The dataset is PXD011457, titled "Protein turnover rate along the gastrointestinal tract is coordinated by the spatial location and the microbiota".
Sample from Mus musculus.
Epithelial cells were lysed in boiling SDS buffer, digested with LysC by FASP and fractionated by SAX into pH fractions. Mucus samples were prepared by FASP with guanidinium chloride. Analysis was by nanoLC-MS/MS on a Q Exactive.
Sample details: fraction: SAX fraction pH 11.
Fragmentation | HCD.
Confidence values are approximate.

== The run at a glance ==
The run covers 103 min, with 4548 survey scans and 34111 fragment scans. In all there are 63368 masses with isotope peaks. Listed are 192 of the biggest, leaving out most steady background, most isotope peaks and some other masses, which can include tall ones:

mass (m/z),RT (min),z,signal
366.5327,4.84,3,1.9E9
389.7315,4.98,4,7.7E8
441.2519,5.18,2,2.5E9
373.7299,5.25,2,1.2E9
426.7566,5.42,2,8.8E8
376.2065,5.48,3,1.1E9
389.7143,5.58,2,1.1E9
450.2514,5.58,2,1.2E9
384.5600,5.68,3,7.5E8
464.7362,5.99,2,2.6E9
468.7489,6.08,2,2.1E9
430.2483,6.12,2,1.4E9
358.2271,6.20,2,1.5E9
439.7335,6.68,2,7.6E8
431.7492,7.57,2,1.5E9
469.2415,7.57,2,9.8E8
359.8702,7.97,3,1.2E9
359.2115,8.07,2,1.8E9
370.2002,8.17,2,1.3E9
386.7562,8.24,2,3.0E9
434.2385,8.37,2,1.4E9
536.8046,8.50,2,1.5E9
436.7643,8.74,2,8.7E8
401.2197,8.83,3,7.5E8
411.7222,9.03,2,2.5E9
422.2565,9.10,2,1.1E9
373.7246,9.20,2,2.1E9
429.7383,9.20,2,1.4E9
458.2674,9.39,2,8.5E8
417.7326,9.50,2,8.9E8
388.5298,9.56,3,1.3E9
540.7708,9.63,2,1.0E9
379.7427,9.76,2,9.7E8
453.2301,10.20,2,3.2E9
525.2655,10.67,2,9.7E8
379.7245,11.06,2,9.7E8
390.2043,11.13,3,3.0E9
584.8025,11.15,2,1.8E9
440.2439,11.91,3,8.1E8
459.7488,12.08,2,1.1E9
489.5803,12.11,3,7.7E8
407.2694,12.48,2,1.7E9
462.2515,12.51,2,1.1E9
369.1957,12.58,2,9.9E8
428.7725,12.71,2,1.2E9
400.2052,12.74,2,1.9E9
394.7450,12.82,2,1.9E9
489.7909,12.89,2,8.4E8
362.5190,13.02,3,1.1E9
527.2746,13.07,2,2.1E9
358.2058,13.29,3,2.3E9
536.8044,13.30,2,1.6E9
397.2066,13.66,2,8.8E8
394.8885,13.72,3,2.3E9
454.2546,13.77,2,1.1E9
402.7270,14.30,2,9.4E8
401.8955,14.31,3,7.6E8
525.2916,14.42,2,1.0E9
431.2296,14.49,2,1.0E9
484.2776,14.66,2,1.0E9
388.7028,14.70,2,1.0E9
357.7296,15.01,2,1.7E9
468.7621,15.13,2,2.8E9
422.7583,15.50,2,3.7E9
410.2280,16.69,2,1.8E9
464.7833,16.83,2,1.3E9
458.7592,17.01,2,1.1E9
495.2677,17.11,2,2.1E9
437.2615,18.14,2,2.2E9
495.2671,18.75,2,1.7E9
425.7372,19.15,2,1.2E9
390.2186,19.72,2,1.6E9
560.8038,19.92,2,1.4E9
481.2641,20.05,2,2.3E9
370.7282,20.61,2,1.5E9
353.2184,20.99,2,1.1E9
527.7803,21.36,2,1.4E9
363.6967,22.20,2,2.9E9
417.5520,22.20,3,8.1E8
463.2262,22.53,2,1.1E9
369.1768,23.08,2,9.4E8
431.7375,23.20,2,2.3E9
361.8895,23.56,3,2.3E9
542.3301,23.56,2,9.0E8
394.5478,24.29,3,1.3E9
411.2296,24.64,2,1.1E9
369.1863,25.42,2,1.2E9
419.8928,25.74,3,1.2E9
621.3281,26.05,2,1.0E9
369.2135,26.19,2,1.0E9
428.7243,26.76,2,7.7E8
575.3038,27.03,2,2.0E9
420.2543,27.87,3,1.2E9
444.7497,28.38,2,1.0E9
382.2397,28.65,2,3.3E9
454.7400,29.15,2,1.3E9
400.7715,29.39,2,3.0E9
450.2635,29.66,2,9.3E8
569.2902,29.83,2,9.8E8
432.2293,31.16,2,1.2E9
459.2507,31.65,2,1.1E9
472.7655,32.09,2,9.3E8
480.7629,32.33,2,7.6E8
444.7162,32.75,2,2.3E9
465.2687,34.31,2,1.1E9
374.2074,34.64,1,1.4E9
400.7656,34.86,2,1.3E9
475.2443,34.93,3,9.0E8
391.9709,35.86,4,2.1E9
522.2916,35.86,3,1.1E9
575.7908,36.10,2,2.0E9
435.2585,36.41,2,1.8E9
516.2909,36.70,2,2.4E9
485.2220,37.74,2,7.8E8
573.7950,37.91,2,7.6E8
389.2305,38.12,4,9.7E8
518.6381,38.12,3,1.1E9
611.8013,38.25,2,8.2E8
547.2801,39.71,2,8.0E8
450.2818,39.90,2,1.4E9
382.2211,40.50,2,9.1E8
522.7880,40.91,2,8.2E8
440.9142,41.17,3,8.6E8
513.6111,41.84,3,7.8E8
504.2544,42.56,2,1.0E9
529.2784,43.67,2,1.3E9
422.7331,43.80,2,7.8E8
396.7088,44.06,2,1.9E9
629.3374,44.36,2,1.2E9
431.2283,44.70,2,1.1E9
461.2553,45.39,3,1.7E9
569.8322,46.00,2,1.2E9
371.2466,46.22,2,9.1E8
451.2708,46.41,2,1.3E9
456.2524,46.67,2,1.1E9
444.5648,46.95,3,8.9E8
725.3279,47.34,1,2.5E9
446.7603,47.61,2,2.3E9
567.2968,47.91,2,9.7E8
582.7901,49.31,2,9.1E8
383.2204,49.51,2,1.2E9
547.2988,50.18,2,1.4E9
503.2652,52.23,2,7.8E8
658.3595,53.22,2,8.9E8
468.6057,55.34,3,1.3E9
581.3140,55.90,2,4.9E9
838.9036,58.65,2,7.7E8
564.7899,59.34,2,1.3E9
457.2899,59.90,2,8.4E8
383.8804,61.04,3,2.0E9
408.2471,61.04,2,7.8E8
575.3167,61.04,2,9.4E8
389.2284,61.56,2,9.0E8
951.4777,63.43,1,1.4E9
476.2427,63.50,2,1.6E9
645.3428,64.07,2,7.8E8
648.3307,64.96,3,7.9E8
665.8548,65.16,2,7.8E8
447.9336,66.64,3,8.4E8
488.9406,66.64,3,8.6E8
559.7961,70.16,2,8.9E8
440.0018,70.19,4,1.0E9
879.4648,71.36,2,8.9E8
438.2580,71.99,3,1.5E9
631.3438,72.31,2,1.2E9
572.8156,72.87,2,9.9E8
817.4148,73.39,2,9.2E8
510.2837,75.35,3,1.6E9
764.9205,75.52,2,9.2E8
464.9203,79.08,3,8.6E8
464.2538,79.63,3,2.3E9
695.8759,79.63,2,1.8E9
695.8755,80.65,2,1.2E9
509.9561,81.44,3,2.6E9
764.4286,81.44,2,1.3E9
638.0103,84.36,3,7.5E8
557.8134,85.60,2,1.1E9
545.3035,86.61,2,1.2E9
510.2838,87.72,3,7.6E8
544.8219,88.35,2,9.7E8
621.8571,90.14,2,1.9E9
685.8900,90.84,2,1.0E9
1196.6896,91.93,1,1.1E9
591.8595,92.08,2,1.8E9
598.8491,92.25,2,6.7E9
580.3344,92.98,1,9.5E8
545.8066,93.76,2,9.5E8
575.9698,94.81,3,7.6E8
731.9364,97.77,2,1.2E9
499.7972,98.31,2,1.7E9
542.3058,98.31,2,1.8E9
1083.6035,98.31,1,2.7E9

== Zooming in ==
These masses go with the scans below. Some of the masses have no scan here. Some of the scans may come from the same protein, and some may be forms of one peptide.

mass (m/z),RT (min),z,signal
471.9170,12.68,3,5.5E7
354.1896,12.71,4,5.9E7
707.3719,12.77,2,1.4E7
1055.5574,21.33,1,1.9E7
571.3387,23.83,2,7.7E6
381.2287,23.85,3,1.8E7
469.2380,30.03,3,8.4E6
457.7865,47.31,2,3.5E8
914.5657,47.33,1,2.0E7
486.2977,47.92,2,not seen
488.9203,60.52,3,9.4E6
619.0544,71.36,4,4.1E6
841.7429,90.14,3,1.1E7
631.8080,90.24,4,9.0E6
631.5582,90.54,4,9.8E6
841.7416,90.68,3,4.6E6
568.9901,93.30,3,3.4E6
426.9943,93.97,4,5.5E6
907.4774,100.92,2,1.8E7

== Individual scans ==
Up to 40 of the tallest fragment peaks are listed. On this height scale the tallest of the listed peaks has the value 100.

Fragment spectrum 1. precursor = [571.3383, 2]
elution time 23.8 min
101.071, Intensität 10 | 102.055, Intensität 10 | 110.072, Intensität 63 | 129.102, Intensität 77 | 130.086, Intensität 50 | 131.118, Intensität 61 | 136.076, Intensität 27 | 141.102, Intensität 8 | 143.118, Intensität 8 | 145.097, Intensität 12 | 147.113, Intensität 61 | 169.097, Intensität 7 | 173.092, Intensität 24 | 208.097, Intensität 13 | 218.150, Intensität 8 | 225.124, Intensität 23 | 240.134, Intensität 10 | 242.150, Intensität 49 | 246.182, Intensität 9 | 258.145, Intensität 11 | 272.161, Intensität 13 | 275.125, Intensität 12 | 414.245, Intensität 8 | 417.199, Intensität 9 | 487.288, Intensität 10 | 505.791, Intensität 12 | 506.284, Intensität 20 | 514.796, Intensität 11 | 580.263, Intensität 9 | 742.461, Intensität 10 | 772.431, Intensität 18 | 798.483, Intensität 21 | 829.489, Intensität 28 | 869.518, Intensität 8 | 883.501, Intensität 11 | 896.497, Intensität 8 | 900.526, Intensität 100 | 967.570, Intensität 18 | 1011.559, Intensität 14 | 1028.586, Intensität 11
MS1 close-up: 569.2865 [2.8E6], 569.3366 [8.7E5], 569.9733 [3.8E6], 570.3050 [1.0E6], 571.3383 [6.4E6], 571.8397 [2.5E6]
Peptide call: LQASVRGPSVK
How sure: very strong
Protein: B-cell receptor-associated protein 31 (Bcap31, Q61335)
Peak annotations:
y1	147.113
y2	246.182
y5	487.288
y7	742.461
y8	829.489
y9	900.526
y10	1028.586
y10++	514.796
b2	242.150
b9	896.497
y1-H2O	129.102
y1-NH3	130.086
y9-NH3	883.501
y10-NH3	1011.559
y10-H2O++	505.791
y10-NH3++	506.284
b2-NH3	225.124
internal ASV-H2O	240.134
internal ASV	258.145
internal ASVR	414.245
imm(Q)	101.071

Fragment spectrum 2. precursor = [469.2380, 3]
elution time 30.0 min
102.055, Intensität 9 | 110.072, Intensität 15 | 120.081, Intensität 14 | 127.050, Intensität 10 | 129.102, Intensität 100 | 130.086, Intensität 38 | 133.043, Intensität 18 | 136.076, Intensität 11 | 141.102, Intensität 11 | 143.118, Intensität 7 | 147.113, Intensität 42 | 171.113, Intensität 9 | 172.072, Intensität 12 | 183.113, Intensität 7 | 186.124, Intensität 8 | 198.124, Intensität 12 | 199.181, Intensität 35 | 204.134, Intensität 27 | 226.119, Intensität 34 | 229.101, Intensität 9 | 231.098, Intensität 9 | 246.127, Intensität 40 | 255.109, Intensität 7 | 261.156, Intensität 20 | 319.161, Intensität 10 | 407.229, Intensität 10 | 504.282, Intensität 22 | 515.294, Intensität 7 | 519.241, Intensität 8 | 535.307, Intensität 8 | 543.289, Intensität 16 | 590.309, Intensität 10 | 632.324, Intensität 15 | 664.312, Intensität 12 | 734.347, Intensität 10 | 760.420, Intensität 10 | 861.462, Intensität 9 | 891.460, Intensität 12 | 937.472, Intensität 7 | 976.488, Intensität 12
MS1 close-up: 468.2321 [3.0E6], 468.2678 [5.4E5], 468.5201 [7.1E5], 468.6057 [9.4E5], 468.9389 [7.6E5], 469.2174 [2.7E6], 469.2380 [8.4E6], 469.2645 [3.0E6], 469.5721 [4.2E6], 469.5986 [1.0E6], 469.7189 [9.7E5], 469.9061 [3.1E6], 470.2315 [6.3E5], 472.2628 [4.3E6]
Peptide call: IGNTEMKLEENK
How sure: very strong
Protein: B-cell receptor-associated protein 31 (Bcap31, Q61335)
Peak annotations:
y1	147.113
y2	261.156
y4	519.241
y5	632.324
y6	760.420
y7	891.460
b2	171.113
y1-H2O	129.102
y1-NH3	130.086
a2	143.118
imm(E)	102.055

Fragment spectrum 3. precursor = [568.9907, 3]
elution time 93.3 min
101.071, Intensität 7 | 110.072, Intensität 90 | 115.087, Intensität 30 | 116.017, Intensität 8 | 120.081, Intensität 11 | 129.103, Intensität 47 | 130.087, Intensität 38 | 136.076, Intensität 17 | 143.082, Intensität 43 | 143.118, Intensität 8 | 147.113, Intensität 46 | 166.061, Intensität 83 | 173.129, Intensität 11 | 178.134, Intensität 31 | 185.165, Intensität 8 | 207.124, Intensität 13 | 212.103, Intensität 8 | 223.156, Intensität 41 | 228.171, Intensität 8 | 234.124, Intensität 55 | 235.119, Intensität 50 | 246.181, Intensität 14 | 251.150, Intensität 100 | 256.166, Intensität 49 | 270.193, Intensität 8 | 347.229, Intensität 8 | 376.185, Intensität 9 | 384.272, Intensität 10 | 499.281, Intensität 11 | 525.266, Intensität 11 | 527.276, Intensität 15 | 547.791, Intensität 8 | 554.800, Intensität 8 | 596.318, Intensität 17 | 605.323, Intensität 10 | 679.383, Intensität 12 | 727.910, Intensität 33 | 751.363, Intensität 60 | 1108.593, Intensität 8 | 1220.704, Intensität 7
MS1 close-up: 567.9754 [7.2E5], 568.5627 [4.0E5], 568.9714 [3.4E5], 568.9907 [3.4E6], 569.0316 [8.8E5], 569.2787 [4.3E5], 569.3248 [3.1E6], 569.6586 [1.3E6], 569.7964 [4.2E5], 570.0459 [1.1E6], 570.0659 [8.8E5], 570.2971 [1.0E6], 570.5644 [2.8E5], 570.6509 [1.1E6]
Peptide call: LHPHFSRILQETVK
How sure: strong
Protein: Hexokinase HKDC1 (Hkdc1, Q91W97)
Peak annotations:
y1	147.113
y2	246.181
y3	347.229
y10	1220.704
y11++	679.383
y12++	727.910
b2	251.150
y1-H2O	129.103
y1-NH3	130.087
y2-H2O	228.171
a2	223.156
imm(Q)	101.071
imm(H)	110.072
imm(F)	120.081

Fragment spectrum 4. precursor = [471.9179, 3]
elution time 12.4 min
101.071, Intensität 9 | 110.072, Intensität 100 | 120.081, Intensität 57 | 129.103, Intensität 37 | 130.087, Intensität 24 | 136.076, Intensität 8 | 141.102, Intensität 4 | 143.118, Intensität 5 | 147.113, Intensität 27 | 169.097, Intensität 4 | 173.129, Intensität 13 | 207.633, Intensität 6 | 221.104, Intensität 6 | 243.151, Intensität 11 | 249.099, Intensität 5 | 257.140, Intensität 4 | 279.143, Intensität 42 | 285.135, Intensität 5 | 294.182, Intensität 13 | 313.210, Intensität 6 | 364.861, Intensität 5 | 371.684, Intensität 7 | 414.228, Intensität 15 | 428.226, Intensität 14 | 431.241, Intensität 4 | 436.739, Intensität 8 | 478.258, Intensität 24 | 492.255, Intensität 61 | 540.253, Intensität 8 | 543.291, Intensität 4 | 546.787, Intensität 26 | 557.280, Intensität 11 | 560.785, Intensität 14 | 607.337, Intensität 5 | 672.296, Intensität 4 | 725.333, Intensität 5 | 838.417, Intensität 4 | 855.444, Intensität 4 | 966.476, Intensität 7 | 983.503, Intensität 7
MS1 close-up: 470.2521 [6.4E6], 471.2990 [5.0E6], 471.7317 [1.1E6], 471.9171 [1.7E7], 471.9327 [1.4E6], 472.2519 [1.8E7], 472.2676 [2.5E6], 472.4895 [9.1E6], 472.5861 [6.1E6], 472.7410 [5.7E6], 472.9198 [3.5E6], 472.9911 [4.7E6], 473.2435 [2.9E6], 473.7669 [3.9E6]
Peptide call: RREDQGLQHFK
How sure: very strong
Protein: Hexokinase HKDC1 (Hkdc1, Q91W97)
Peak annotations:
y1	147.113
y2	294.182
y3	431.241
b2	313.210
b4	557.280
b4++	279.143
b6++	371.684
b7	855.444
b7++	428.226
b8	983.503
b8++	492.255
b9++	560.785
y1-H2O	129.103
y1-NH3	130.087
b4-NH3	540.253
b6-NH3	725.333
b7-NH3	838.417
b8-NH3	966.476
internal HF-CO	257.140
internal HF	285.135
imm(Q)	101.071
imm(H)	110.072
imm(F)	120.081

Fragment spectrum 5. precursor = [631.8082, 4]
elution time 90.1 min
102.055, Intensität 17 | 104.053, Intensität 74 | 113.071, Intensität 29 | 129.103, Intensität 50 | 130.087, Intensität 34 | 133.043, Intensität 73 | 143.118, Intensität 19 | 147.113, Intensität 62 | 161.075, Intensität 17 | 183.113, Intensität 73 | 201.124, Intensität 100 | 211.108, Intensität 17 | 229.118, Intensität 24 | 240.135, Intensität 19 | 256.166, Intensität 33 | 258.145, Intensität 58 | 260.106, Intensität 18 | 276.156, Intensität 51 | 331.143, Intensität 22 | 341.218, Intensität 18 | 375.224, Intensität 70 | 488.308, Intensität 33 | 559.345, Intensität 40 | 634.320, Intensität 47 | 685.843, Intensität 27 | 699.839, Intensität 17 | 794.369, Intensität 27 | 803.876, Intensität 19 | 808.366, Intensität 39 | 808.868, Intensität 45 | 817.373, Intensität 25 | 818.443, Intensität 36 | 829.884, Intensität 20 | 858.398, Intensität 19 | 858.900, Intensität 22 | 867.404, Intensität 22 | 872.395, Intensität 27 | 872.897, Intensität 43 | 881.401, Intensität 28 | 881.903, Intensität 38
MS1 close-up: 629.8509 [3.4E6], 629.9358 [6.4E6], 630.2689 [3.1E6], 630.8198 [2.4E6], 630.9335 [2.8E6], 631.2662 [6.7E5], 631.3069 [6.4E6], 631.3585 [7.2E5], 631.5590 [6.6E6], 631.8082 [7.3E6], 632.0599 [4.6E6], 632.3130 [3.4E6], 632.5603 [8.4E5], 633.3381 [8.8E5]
Peptide call: EVC(cam)GAVSRRAAQMC(cam)GAGMAAIVEK with an M+2 precursor
How sure: strong
Protein: Hexokinase HKDC1 (Hkdc1, Q91W97)
Peak annotations:
y1	147.113
y2	276.156
y3	375.224
y4	488.308
y5	559.345
y8	818.443
b2	229.118
b15++	817.373
b17++	881.401
y1-H2O	129.103
y1-NH3	130.087
y2-H2O	258.145
b2-H2O	211.108
b12-H2O++	634.320
b13-H2O++	699.839
b15-H2O++	808.366
b17-H2O++	872.395
a1	102.055
a2	201.124
internal AAI	256.166
internal VC(cam)	260.106
internal AQM	331.143
imm(M)	104.053
imm(C(cam))	133.043
b15-H2O++ isotope	808.868
b17-H2O++ isotope	872.897
b17++ isotope	881.903

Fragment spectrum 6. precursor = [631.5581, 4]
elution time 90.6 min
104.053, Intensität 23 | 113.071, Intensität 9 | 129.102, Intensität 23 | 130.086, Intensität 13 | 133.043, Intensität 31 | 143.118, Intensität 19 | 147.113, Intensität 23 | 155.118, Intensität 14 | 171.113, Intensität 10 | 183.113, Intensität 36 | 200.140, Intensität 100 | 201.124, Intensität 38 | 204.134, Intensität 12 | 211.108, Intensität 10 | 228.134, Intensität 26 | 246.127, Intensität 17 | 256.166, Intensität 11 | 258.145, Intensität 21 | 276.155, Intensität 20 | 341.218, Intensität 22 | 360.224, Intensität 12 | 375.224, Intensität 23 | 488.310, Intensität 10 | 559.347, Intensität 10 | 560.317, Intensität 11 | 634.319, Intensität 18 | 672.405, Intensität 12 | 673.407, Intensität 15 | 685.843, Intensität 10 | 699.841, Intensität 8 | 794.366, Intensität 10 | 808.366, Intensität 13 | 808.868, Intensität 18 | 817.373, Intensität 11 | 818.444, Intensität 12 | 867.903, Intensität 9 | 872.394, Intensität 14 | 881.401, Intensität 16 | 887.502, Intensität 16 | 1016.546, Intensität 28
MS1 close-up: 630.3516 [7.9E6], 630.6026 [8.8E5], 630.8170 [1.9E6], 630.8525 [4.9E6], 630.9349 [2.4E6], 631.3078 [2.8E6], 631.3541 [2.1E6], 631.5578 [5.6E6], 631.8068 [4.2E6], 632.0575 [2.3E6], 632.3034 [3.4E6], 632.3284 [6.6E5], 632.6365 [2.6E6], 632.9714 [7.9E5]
Peptide call: EVC(cam)GAVSRRAAQMC(cam)GAGMAAIVEK with an M+1 precursor
How sure: strong
Protein: Hexokinase HKDC1 (Hkdc1, Q91W97)
Peak annotations:
y1	147.113
y2	276.155
y3	375.224
y4	488.310
y5	559.347
y8	818.444
b15++	817.373
b17++	881.401
y1-H2O	129.102
y1-NH3	130.086
y2-H2O	258.145
b2-H2O	211.108
b12-H2O++	634.319
b13-H2O++	699.841
b15-H2O++	808.366
b17-H2O++	872.394
a2	201.124
internal AV-CO	143.118
internal AV	171.113
internal GAV	228.134
internal AAI	256.166
imm(M)	104.053
imm(C(cam))	133.043
b15-H2O++ isotope	808.868

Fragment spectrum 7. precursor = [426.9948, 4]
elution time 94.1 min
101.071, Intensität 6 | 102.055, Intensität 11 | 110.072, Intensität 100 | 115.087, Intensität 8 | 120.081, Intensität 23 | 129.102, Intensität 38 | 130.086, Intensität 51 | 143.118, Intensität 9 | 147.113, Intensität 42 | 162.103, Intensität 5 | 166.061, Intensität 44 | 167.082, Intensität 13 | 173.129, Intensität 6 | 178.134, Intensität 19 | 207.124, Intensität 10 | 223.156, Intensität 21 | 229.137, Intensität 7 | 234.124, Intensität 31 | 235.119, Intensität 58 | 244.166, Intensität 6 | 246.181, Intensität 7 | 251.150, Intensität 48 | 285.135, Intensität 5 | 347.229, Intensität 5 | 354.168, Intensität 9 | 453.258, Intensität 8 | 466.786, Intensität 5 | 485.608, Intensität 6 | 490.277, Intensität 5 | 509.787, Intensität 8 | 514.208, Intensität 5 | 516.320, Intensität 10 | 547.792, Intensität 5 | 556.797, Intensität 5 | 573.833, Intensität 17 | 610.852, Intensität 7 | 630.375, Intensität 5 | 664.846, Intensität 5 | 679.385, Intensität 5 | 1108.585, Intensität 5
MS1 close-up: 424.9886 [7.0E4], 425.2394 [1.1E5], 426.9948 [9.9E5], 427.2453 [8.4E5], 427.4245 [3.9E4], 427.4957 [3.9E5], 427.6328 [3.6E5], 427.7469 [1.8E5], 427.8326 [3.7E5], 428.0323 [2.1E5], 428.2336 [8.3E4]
The same neutral mass as scan 3, at another charge. Recurring here: scan 3's b2, y1, y2, y3 and y11++.
Peptide call: LHPHFSRILQETVK
How sure: strong
Protein: Hexokinase HKDC1 (Hkdc1, Q91W97)
Peak annotations:
y1	147.113
y2	246.181
y3	347.229
y10++	610.852
y11++	679.385
y11+++	453.258
y12+++	485.608
b2	251.150
y1-H2O	129.102
y1-NH3	130.086
a2	223.156
internal HP-CO	207.124
internal HP	235.119
internal HF	285.135
imm(Q)	101.071
imm(E)	102.055
imm(H)	110.072
imm(F)	120.081

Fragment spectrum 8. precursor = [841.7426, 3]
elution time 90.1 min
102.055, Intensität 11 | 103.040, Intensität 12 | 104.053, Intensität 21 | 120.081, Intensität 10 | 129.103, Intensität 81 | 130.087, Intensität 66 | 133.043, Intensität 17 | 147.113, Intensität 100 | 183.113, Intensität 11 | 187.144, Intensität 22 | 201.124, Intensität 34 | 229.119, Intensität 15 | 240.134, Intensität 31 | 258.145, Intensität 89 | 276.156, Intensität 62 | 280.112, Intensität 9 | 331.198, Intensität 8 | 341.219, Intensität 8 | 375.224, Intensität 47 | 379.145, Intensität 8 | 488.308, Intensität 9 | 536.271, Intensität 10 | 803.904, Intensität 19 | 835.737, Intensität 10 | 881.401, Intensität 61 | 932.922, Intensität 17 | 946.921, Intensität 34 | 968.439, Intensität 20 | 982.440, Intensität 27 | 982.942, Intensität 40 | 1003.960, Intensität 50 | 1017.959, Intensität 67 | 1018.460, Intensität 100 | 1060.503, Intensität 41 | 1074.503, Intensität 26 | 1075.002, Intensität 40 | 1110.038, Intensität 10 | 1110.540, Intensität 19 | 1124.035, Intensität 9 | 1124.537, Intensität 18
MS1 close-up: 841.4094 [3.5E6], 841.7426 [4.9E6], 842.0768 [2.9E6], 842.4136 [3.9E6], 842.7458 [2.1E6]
Peptide call: EVC(cam)GAVSRRAAQMC(cam)GAGMAAIVEK with an M+1 precursor
How sure: strong
Protein: Hexokinase HKDC1 (Hkdc1, Q91W97)
Peak annotations:
y1	147.113
y2	276.156
y3	375.224
y4	488.308
b2	229.119
b17++	881.401
b18++	946.921
b19++	982.440
b20++	1017.959
b21++	1074.503
b22++	1124.035
y1-H2O	129.103
y1-NH3	130.087
y2-H2O	258.145
a1	102.055
a2	201.124
precursor-NH3+++	835.737
imm(M)	104.053
imm(C(cam))	133.043
b19++ isotope	982.942
b20++ isotope	1018.460
b21++ isotope	1075.002
b22++ isotope	1124.537

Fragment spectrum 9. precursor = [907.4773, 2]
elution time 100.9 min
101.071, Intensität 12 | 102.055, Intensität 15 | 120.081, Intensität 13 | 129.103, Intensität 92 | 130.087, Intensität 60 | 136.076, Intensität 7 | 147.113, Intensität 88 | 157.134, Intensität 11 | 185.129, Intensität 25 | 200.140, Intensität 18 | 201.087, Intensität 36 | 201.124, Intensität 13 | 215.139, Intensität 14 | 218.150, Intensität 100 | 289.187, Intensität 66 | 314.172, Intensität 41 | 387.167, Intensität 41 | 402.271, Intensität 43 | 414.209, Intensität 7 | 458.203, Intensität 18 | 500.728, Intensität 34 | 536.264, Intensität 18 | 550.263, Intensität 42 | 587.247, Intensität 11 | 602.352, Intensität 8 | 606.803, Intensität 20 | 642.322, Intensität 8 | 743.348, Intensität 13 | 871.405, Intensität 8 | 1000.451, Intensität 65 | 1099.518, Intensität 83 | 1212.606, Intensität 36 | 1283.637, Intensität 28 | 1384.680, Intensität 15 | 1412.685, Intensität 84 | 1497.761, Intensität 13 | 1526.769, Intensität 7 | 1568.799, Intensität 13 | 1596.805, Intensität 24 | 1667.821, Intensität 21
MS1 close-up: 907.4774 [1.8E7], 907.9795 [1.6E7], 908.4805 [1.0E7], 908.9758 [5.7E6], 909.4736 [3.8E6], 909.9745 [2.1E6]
Peptide call: (pyro)-QFQAERQEVLAELAAK
How sure: very strong
Protein: Alanine aminotransferase 1 (Gpt, Q8QZR5)
Peak annotations:
y1	147.113
y2	218.150
y3	289.187
y4	402.271
y6	602.352
b3	387.167
b4	458.203
b5	587.247
b6	743.348
b7	871.405
b8	1000.451
b8++	500.728
b9	1099.518
b9++	550.263
b10	1212.606
b10++	606.803
b11	1283.637
b11++	642.322
b12	1412.685
b14	1596.805
y1-H2O	129.103
y1-NH3	130.087
y2-H2O	200.140
y2-NH3	201.124
a12	1384.680
a14	1568.799
internal LA-CO	157.134
internal LA	185.129
internal AE	201.087
internal LAE	314.172
internal ERQ	414.209
imm(Q)	101.071
imm(E)	102.055
imm(F)	120.081

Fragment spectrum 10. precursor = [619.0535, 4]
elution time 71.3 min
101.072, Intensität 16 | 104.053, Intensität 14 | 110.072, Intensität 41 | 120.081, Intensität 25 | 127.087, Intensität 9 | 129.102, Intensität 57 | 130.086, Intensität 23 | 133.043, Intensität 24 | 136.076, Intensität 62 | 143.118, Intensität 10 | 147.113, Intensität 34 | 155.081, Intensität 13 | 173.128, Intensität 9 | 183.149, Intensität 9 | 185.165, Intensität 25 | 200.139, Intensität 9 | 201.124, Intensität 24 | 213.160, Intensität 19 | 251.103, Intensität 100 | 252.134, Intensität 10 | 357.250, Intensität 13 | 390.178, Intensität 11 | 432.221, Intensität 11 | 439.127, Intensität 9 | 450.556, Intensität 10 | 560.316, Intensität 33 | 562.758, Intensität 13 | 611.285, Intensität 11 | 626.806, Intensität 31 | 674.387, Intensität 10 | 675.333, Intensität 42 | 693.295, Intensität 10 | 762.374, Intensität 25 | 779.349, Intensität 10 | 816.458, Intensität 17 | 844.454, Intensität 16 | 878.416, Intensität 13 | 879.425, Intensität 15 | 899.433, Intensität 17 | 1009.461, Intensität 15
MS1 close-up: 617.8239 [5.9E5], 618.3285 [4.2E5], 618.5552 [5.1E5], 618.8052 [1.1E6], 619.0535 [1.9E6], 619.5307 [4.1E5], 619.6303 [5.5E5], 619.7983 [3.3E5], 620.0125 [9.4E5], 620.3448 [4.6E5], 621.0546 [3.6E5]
Peptide call: DYC(cam)IARVMLPPGAQHSDERGAK with an M+2 precursor
How sure: very strong
Protein: Afadin (Afdn, Q9QZQ1)
Peak annotations:
y1	147.113
y5	560.316
y7	762.374
y8	899.433
y12++	626.806
y13+++	450.556
b3	439.127
b6	779.349
b6++	390.178
b7	878.416
b8	1009.461
y1-H2O	129.102
y1-NH3	130.086
y2-H2O	200.139
y2-NH3	201.124
a2	251.103
internal PG-CO	127.087
internal PG	155.081
internal PPG	252.134
imm(Q)	101.072
imm(M)	104.053
imm(H)	110.072
imm(C(cam))	133.043
imm(Y)	136.076
b7 isotope	879.425

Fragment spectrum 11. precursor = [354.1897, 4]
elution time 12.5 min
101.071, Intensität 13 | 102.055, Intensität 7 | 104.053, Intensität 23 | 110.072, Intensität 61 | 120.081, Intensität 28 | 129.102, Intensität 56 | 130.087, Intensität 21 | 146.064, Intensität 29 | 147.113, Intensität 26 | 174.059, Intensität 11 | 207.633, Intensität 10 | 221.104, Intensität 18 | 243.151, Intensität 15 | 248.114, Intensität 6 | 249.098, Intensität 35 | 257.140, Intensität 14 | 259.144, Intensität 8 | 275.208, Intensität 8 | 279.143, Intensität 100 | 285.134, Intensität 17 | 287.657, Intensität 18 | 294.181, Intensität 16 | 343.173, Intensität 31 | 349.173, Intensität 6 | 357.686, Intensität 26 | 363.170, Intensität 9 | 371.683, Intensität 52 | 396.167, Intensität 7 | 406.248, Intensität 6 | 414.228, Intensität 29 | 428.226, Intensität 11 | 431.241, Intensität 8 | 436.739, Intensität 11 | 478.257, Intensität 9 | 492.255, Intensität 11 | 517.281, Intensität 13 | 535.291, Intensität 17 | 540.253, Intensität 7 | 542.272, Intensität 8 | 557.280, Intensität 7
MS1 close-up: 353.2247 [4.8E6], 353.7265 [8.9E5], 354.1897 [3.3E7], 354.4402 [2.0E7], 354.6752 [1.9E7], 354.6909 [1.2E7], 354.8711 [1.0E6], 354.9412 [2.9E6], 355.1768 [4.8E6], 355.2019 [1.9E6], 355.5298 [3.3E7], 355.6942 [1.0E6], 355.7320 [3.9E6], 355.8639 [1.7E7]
Same neutral mass as scan 4, in a different charge state and at about the same time. The peaks in common include scan 4's b4, b4++, b6++, b7++, b8++, y1, y2 and y3.
Peptide call: RREDQGLQHFK
How sure: very strong
Protein: Hexokinase HKDC1 (Hkdc1, Q91W97)
Peak annotations:
y1	147.113
y2	294.181
y3	431.241
b4	557.280
b4++	279.143
b5++	343.173
b6++	371.683
b7++	428.226
b8++	492.255
y1-H2O	129.102
y1-NH3	130.087
y4-NH3	542.272
b4-NH3	540.253
b6-NH3++	363.170
internal HF-CO	257.140
internal HF	285.134
imm(Q)	101.071
imm(E)	102.055
imm(H)	110.072
imm(F)	120.081

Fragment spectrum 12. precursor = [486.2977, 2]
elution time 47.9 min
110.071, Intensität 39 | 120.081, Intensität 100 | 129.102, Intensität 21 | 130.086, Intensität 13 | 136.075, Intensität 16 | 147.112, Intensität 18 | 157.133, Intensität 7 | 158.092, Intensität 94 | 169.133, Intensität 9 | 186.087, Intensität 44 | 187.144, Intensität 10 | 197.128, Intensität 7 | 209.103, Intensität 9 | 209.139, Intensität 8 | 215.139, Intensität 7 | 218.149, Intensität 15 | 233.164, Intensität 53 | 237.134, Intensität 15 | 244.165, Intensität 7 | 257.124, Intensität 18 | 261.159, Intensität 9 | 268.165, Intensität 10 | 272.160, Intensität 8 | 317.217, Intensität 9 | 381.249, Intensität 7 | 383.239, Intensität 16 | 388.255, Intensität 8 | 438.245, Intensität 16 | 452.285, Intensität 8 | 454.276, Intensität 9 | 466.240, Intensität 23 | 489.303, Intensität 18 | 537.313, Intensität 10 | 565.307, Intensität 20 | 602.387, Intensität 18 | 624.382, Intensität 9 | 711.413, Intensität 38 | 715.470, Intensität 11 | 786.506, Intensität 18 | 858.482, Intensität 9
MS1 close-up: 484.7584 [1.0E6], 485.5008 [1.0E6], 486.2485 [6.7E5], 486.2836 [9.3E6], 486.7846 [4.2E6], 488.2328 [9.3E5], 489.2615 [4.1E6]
Peptide call: (cam)-GAALITAVAK
How sure: moderate
Protein: Hexokinase HKDC1 (Hkdc1, Q91W97), if the peptide is right
Peak annotations:
y1	147.112
y2	218.149
y3	317.217
y4	388.255
y5	489.303
y6	602.387
y7	715.470
y8	786.506
b2	186.087
b3	257.124
y1-H2O	129.102
y1-NH3	130.086
a2	158.092
internal TAV	272.160

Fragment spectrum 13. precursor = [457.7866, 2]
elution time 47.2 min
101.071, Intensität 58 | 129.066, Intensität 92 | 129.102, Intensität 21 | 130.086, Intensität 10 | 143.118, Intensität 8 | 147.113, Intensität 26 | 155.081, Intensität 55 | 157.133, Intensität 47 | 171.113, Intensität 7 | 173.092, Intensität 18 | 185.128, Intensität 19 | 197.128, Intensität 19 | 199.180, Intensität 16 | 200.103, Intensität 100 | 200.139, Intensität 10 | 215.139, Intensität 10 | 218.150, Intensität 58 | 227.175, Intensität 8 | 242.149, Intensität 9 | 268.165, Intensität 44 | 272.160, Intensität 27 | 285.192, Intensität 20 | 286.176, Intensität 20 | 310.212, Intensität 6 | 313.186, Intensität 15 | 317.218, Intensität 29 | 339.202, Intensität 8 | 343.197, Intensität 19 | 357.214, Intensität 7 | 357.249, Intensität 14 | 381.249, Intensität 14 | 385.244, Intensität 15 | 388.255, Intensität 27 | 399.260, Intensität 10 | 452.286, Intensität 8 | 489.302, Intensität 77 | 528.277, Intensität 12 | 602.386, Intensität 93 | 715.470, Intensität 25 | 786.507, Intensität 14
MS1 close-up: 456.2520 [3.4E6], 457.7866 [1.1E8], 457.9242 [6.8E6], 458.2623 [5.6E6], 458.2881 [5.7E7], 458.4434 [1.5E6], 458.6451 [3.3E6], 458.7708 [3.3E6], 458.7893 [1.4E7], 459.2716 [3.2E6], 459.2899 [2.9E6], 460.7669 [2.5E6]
Peptide call: GAALITAVAK
How sure: very strong
Protein: Hexokinase HKDC1 (Hkdc1, Q91W97)
Peak annotations:
y1	147.113
y2	218.150
y3	317.218
y4	388.255
y5	489.302
y6	602.386
y7	715.470
y8	786.507
b2	129.066
b3	200.103
b4	313.186
y1-H2O	129.102
y1-NH3	130.086
y2-H2O	200.139
y8-NH3++	385.244
a2	101.071
a4	285.192
internal AV-CO	143.118
internal TA-H2O	155.081
internal AL-CO	157.133
internal AV	171.113
internal TA	173.092
internal AL	185.128
internal IT-H2O	197.128
internal LI-CO	199.180
internal IT	215.139
internal LI	227.175
internal AVA	242.149
internal ITA-H2O	268.165
internal TAV	272.160
internal ITA	286.176
internal TAVA	343.197
internal ALIT	399.260

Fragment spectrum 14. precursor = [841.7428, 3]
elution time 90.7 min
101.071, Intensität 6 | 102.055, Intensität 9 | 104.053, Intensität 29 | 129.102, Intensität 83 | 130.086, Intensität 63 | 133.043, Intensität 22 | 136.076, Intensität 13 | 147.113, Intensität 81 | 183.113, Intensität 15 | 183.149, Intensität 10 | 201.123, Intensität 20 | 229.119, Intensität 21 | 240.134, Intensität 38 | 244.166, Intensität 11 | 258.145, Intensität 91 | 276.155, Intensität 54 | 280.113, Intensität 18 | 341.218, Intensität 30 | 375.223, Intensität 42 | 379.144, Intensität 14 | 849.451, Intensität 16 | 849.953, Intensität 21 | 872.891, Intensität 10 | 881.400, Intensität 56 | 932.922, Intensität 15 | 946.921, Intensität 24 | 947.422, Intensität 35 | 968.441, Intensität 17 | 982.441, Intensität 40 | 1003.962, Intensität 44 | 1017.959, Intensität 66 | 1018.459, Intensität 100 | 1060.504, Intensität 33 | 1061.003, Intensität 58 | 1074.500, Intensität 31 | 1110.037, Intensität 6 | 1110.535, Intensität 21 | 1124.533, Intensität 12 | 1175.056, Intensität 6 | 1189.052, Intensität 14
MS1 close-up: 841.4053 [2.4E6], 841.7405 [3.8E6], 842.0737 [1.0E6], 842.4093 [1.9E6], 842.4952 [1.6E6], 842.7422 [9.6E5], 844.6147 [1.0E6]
Peptide call: EVC(cam)GAVSRRAAQMC(cam)GAGMAAIVEK with an M+1 precursor
How sure: strong
Protein: Hexokinase HKDC1 (Hkdc1, Q91W97)
Peak annotations:
y1	147.113
y2	276.155
y3	375.223
b2	229.119
b17++	881.400
b18++	946.921
b19++	982.441
b20++	1017.959
b21++	1074.500
y1-H2O	129.102
y1-NH3	130.086
y2-H2O	258.145
b17-NH3++	872.891
a1	102.055
a2	201.123
imm(Q)	101.071
imm(M)	104.053
imm(C(cam))	133.043
b18++ isotope	947.422
b20++ isotope	1018.459

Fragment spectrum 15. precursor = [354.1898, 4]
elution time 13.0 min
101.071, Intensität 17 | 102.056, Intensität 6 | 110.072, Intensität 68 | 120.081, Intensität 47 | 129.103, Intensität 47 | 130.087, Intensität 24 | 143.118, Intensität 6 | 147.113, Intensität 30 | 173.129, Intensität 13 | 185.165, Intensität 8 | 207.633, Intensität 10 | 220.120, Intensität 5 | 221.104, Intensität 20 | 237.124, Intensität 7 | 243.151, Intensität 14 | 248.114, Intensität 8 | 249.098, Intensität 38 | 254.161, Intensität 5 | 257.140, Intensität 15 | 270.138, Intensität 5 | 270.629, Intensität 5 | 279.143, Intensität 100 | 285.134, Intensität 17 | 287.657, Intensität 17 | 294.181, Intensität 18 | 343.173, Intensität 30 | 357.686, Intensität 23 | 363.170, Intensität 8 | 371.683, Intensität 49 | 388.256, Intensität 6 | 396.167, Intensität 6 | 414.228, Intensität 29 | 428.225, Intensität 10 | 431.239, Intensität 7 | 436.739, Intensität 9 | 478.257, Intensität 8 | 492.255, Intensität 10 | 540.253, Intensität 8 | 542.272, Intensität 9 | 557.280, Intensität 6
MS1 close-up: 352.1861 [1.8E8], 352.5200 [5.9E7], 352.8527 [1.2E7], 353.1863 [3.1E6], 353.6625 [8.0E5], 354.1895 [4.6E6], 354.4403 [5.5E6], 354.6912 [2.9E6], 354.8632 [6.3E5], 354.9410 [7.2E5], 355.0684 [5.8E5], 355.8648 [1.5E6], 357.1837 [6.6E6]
Same precursor as scan 11. Shared peaks include scan 11's b4++, b5++, b6++, b7++, b8++, y1, y2 and y3.
Peptide call: RREDQGLQHFK
How sure: very strong
Protein: Hexokinase HKDC1 (Hkdc1, Q91W97)
Peak annotations:
y1	147.113
y2	294.181
y3	431.239
b4	557.280
b4++	279.143
b5++	343.173
b6++	371.683
b7++	428.225
b8++	492.255
y1-H2O	129.103
y1-NH3	130.087
y4-NH3	542.272
b4-NH3	540.253
b4-H2O++	270.138
b4-NH3++	270.629
b6-NH3++	363.170
internal HF-CO	257.140
internal HF	285.134
imm(Q)	101.071
imm(E)	102.056
imm(H)	110.072
imm(F)	120.081

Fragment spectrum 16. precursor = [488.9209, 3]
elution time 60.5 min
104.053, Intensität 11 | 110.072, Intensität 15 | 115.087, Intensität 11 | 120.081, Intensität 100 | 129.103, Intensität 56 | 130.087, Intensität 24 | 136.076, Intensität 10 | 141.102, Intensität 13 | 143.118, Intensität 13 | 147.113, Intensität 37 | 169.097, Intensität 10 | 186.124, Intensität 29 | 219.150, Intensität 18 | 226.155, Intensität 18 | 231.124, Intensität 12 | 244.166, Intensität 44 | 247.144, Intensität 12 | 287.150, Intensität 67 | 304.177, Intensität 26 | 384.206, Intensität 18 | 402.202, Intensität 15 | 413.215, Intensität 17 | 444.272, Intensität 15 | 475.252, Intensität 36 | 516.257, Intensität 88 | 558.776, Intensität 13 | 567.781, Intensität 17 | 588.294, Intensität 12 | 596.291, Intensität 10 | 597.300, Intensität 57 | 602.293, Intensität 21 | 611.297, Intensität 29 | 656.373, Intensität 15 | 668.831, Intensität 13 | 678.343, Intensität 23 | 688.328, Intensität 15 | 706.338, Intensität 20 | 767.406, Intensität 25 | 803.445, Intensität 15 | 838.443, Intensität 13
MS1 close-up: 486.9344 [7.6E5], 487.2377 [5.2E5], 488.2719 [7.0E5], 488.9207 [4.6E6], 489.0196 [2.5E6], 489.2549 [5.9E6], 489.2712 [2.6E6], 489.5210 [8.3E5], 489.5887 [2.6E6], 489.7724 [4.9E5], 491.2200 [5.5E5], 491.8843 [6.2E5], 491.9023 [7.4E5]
Peptide call: FRPDMRMLSSPK
How sure: very strong
Protein: Afadin (Afdn, Q9QZQ1)
Peak annotations:
y1	147.113
y2	244.166
y8++	475.252
b2	304.177
b4	516.257
b6++	402.202
b9++	567.781
b10++	611.297
y1-H2O	129.103
y1-NH3	130.087
y2-H2O	226.155
b2-NH3	287.150
b3-NH3	384.206
b9-H2O++	558.776
b10-H2O++	602.293
imm(M)	104.053
imm(F)	120.081

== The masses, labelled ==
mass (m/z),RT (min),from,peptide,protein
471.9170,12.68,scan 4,RREDQGLQHFK,Hkdc1
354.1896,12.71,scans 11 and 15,RREDQGLQHFK,Hkdc1
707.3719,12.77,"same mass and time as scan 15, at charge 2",RREDQGLQHFK,Hkdc1
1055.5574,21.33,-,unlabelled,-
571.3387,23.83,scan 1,LQASVRGPSVK,Bcap31
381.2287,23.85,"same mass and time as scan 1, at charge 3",LQASVRGPSVK,Bcap31
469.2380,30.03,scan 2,IGNTEMKLEENK,Bcap31
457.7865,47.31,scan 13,GAALITAVAK,Hkdc1
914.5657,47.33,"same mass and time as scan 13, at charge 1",GAALITAVAK,Hkdc1
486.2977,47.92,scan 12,(cam)-GAALITAVAK (uncertain),"Hkdc1, if the peptide is right"
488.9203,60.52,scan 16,FRPDMRMLSSPK,Afdn
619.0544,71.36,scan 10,DYC(cam)IARVMLPPGAQHSDERGAK with an M+2 precursor,Afdn
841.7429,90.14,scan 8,EVC(cam)GAVSRRAAQMC(cam)GAGMAAIVEK with an M+1 precursor,Hkdc1
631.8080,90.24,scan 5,EVC(cam)GAVSRRAAQMC(cam)GAGMAAIVEK with an M+2 precursor,Hkdc1
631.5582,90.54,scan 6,EVC(cam)GAVSRRAAQMC(cam)GAGMAAIVEK with an M+1 precursor,Hkdc1
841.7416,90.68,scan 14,EVC(cam)GAVSRRAAQMC(cam)GAGMAAIVEK with an M+1 precursor,Hkdc1
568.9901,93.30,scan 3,LHPHFSRILQETVK,Hkdc1
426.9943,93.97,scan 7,LHPHFSRILQETVK,Hkdc1
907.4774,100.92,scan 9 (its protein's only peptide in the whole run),(pyro)-QFQAERQEVLAELAAK,Gpt (rests on one peptide)

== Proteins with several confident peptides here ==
- Scans 1 and 2: 2 peptides of B-cell receptor-associated protein 31 (Bcap31, Q61335). These scans cover residues 170-181 and 232-242 of its 245 residues.
- Scans 3, 4, 5, 6, 7, 8, 11, 13, 14 and 15: 4 peptides of Hexokinase HKDC1 (Hkdc1, Q91W97). These scans cover residues 818-852, 864-877 and 897-906 of its 915 residues. Scan 12 may belong here too.
- Scans 10 and 16: 2 peptides of Afadin (Afdn, Q9QZQ1). These scans cover residues 79-90 and 294-315 of its 1820 residues.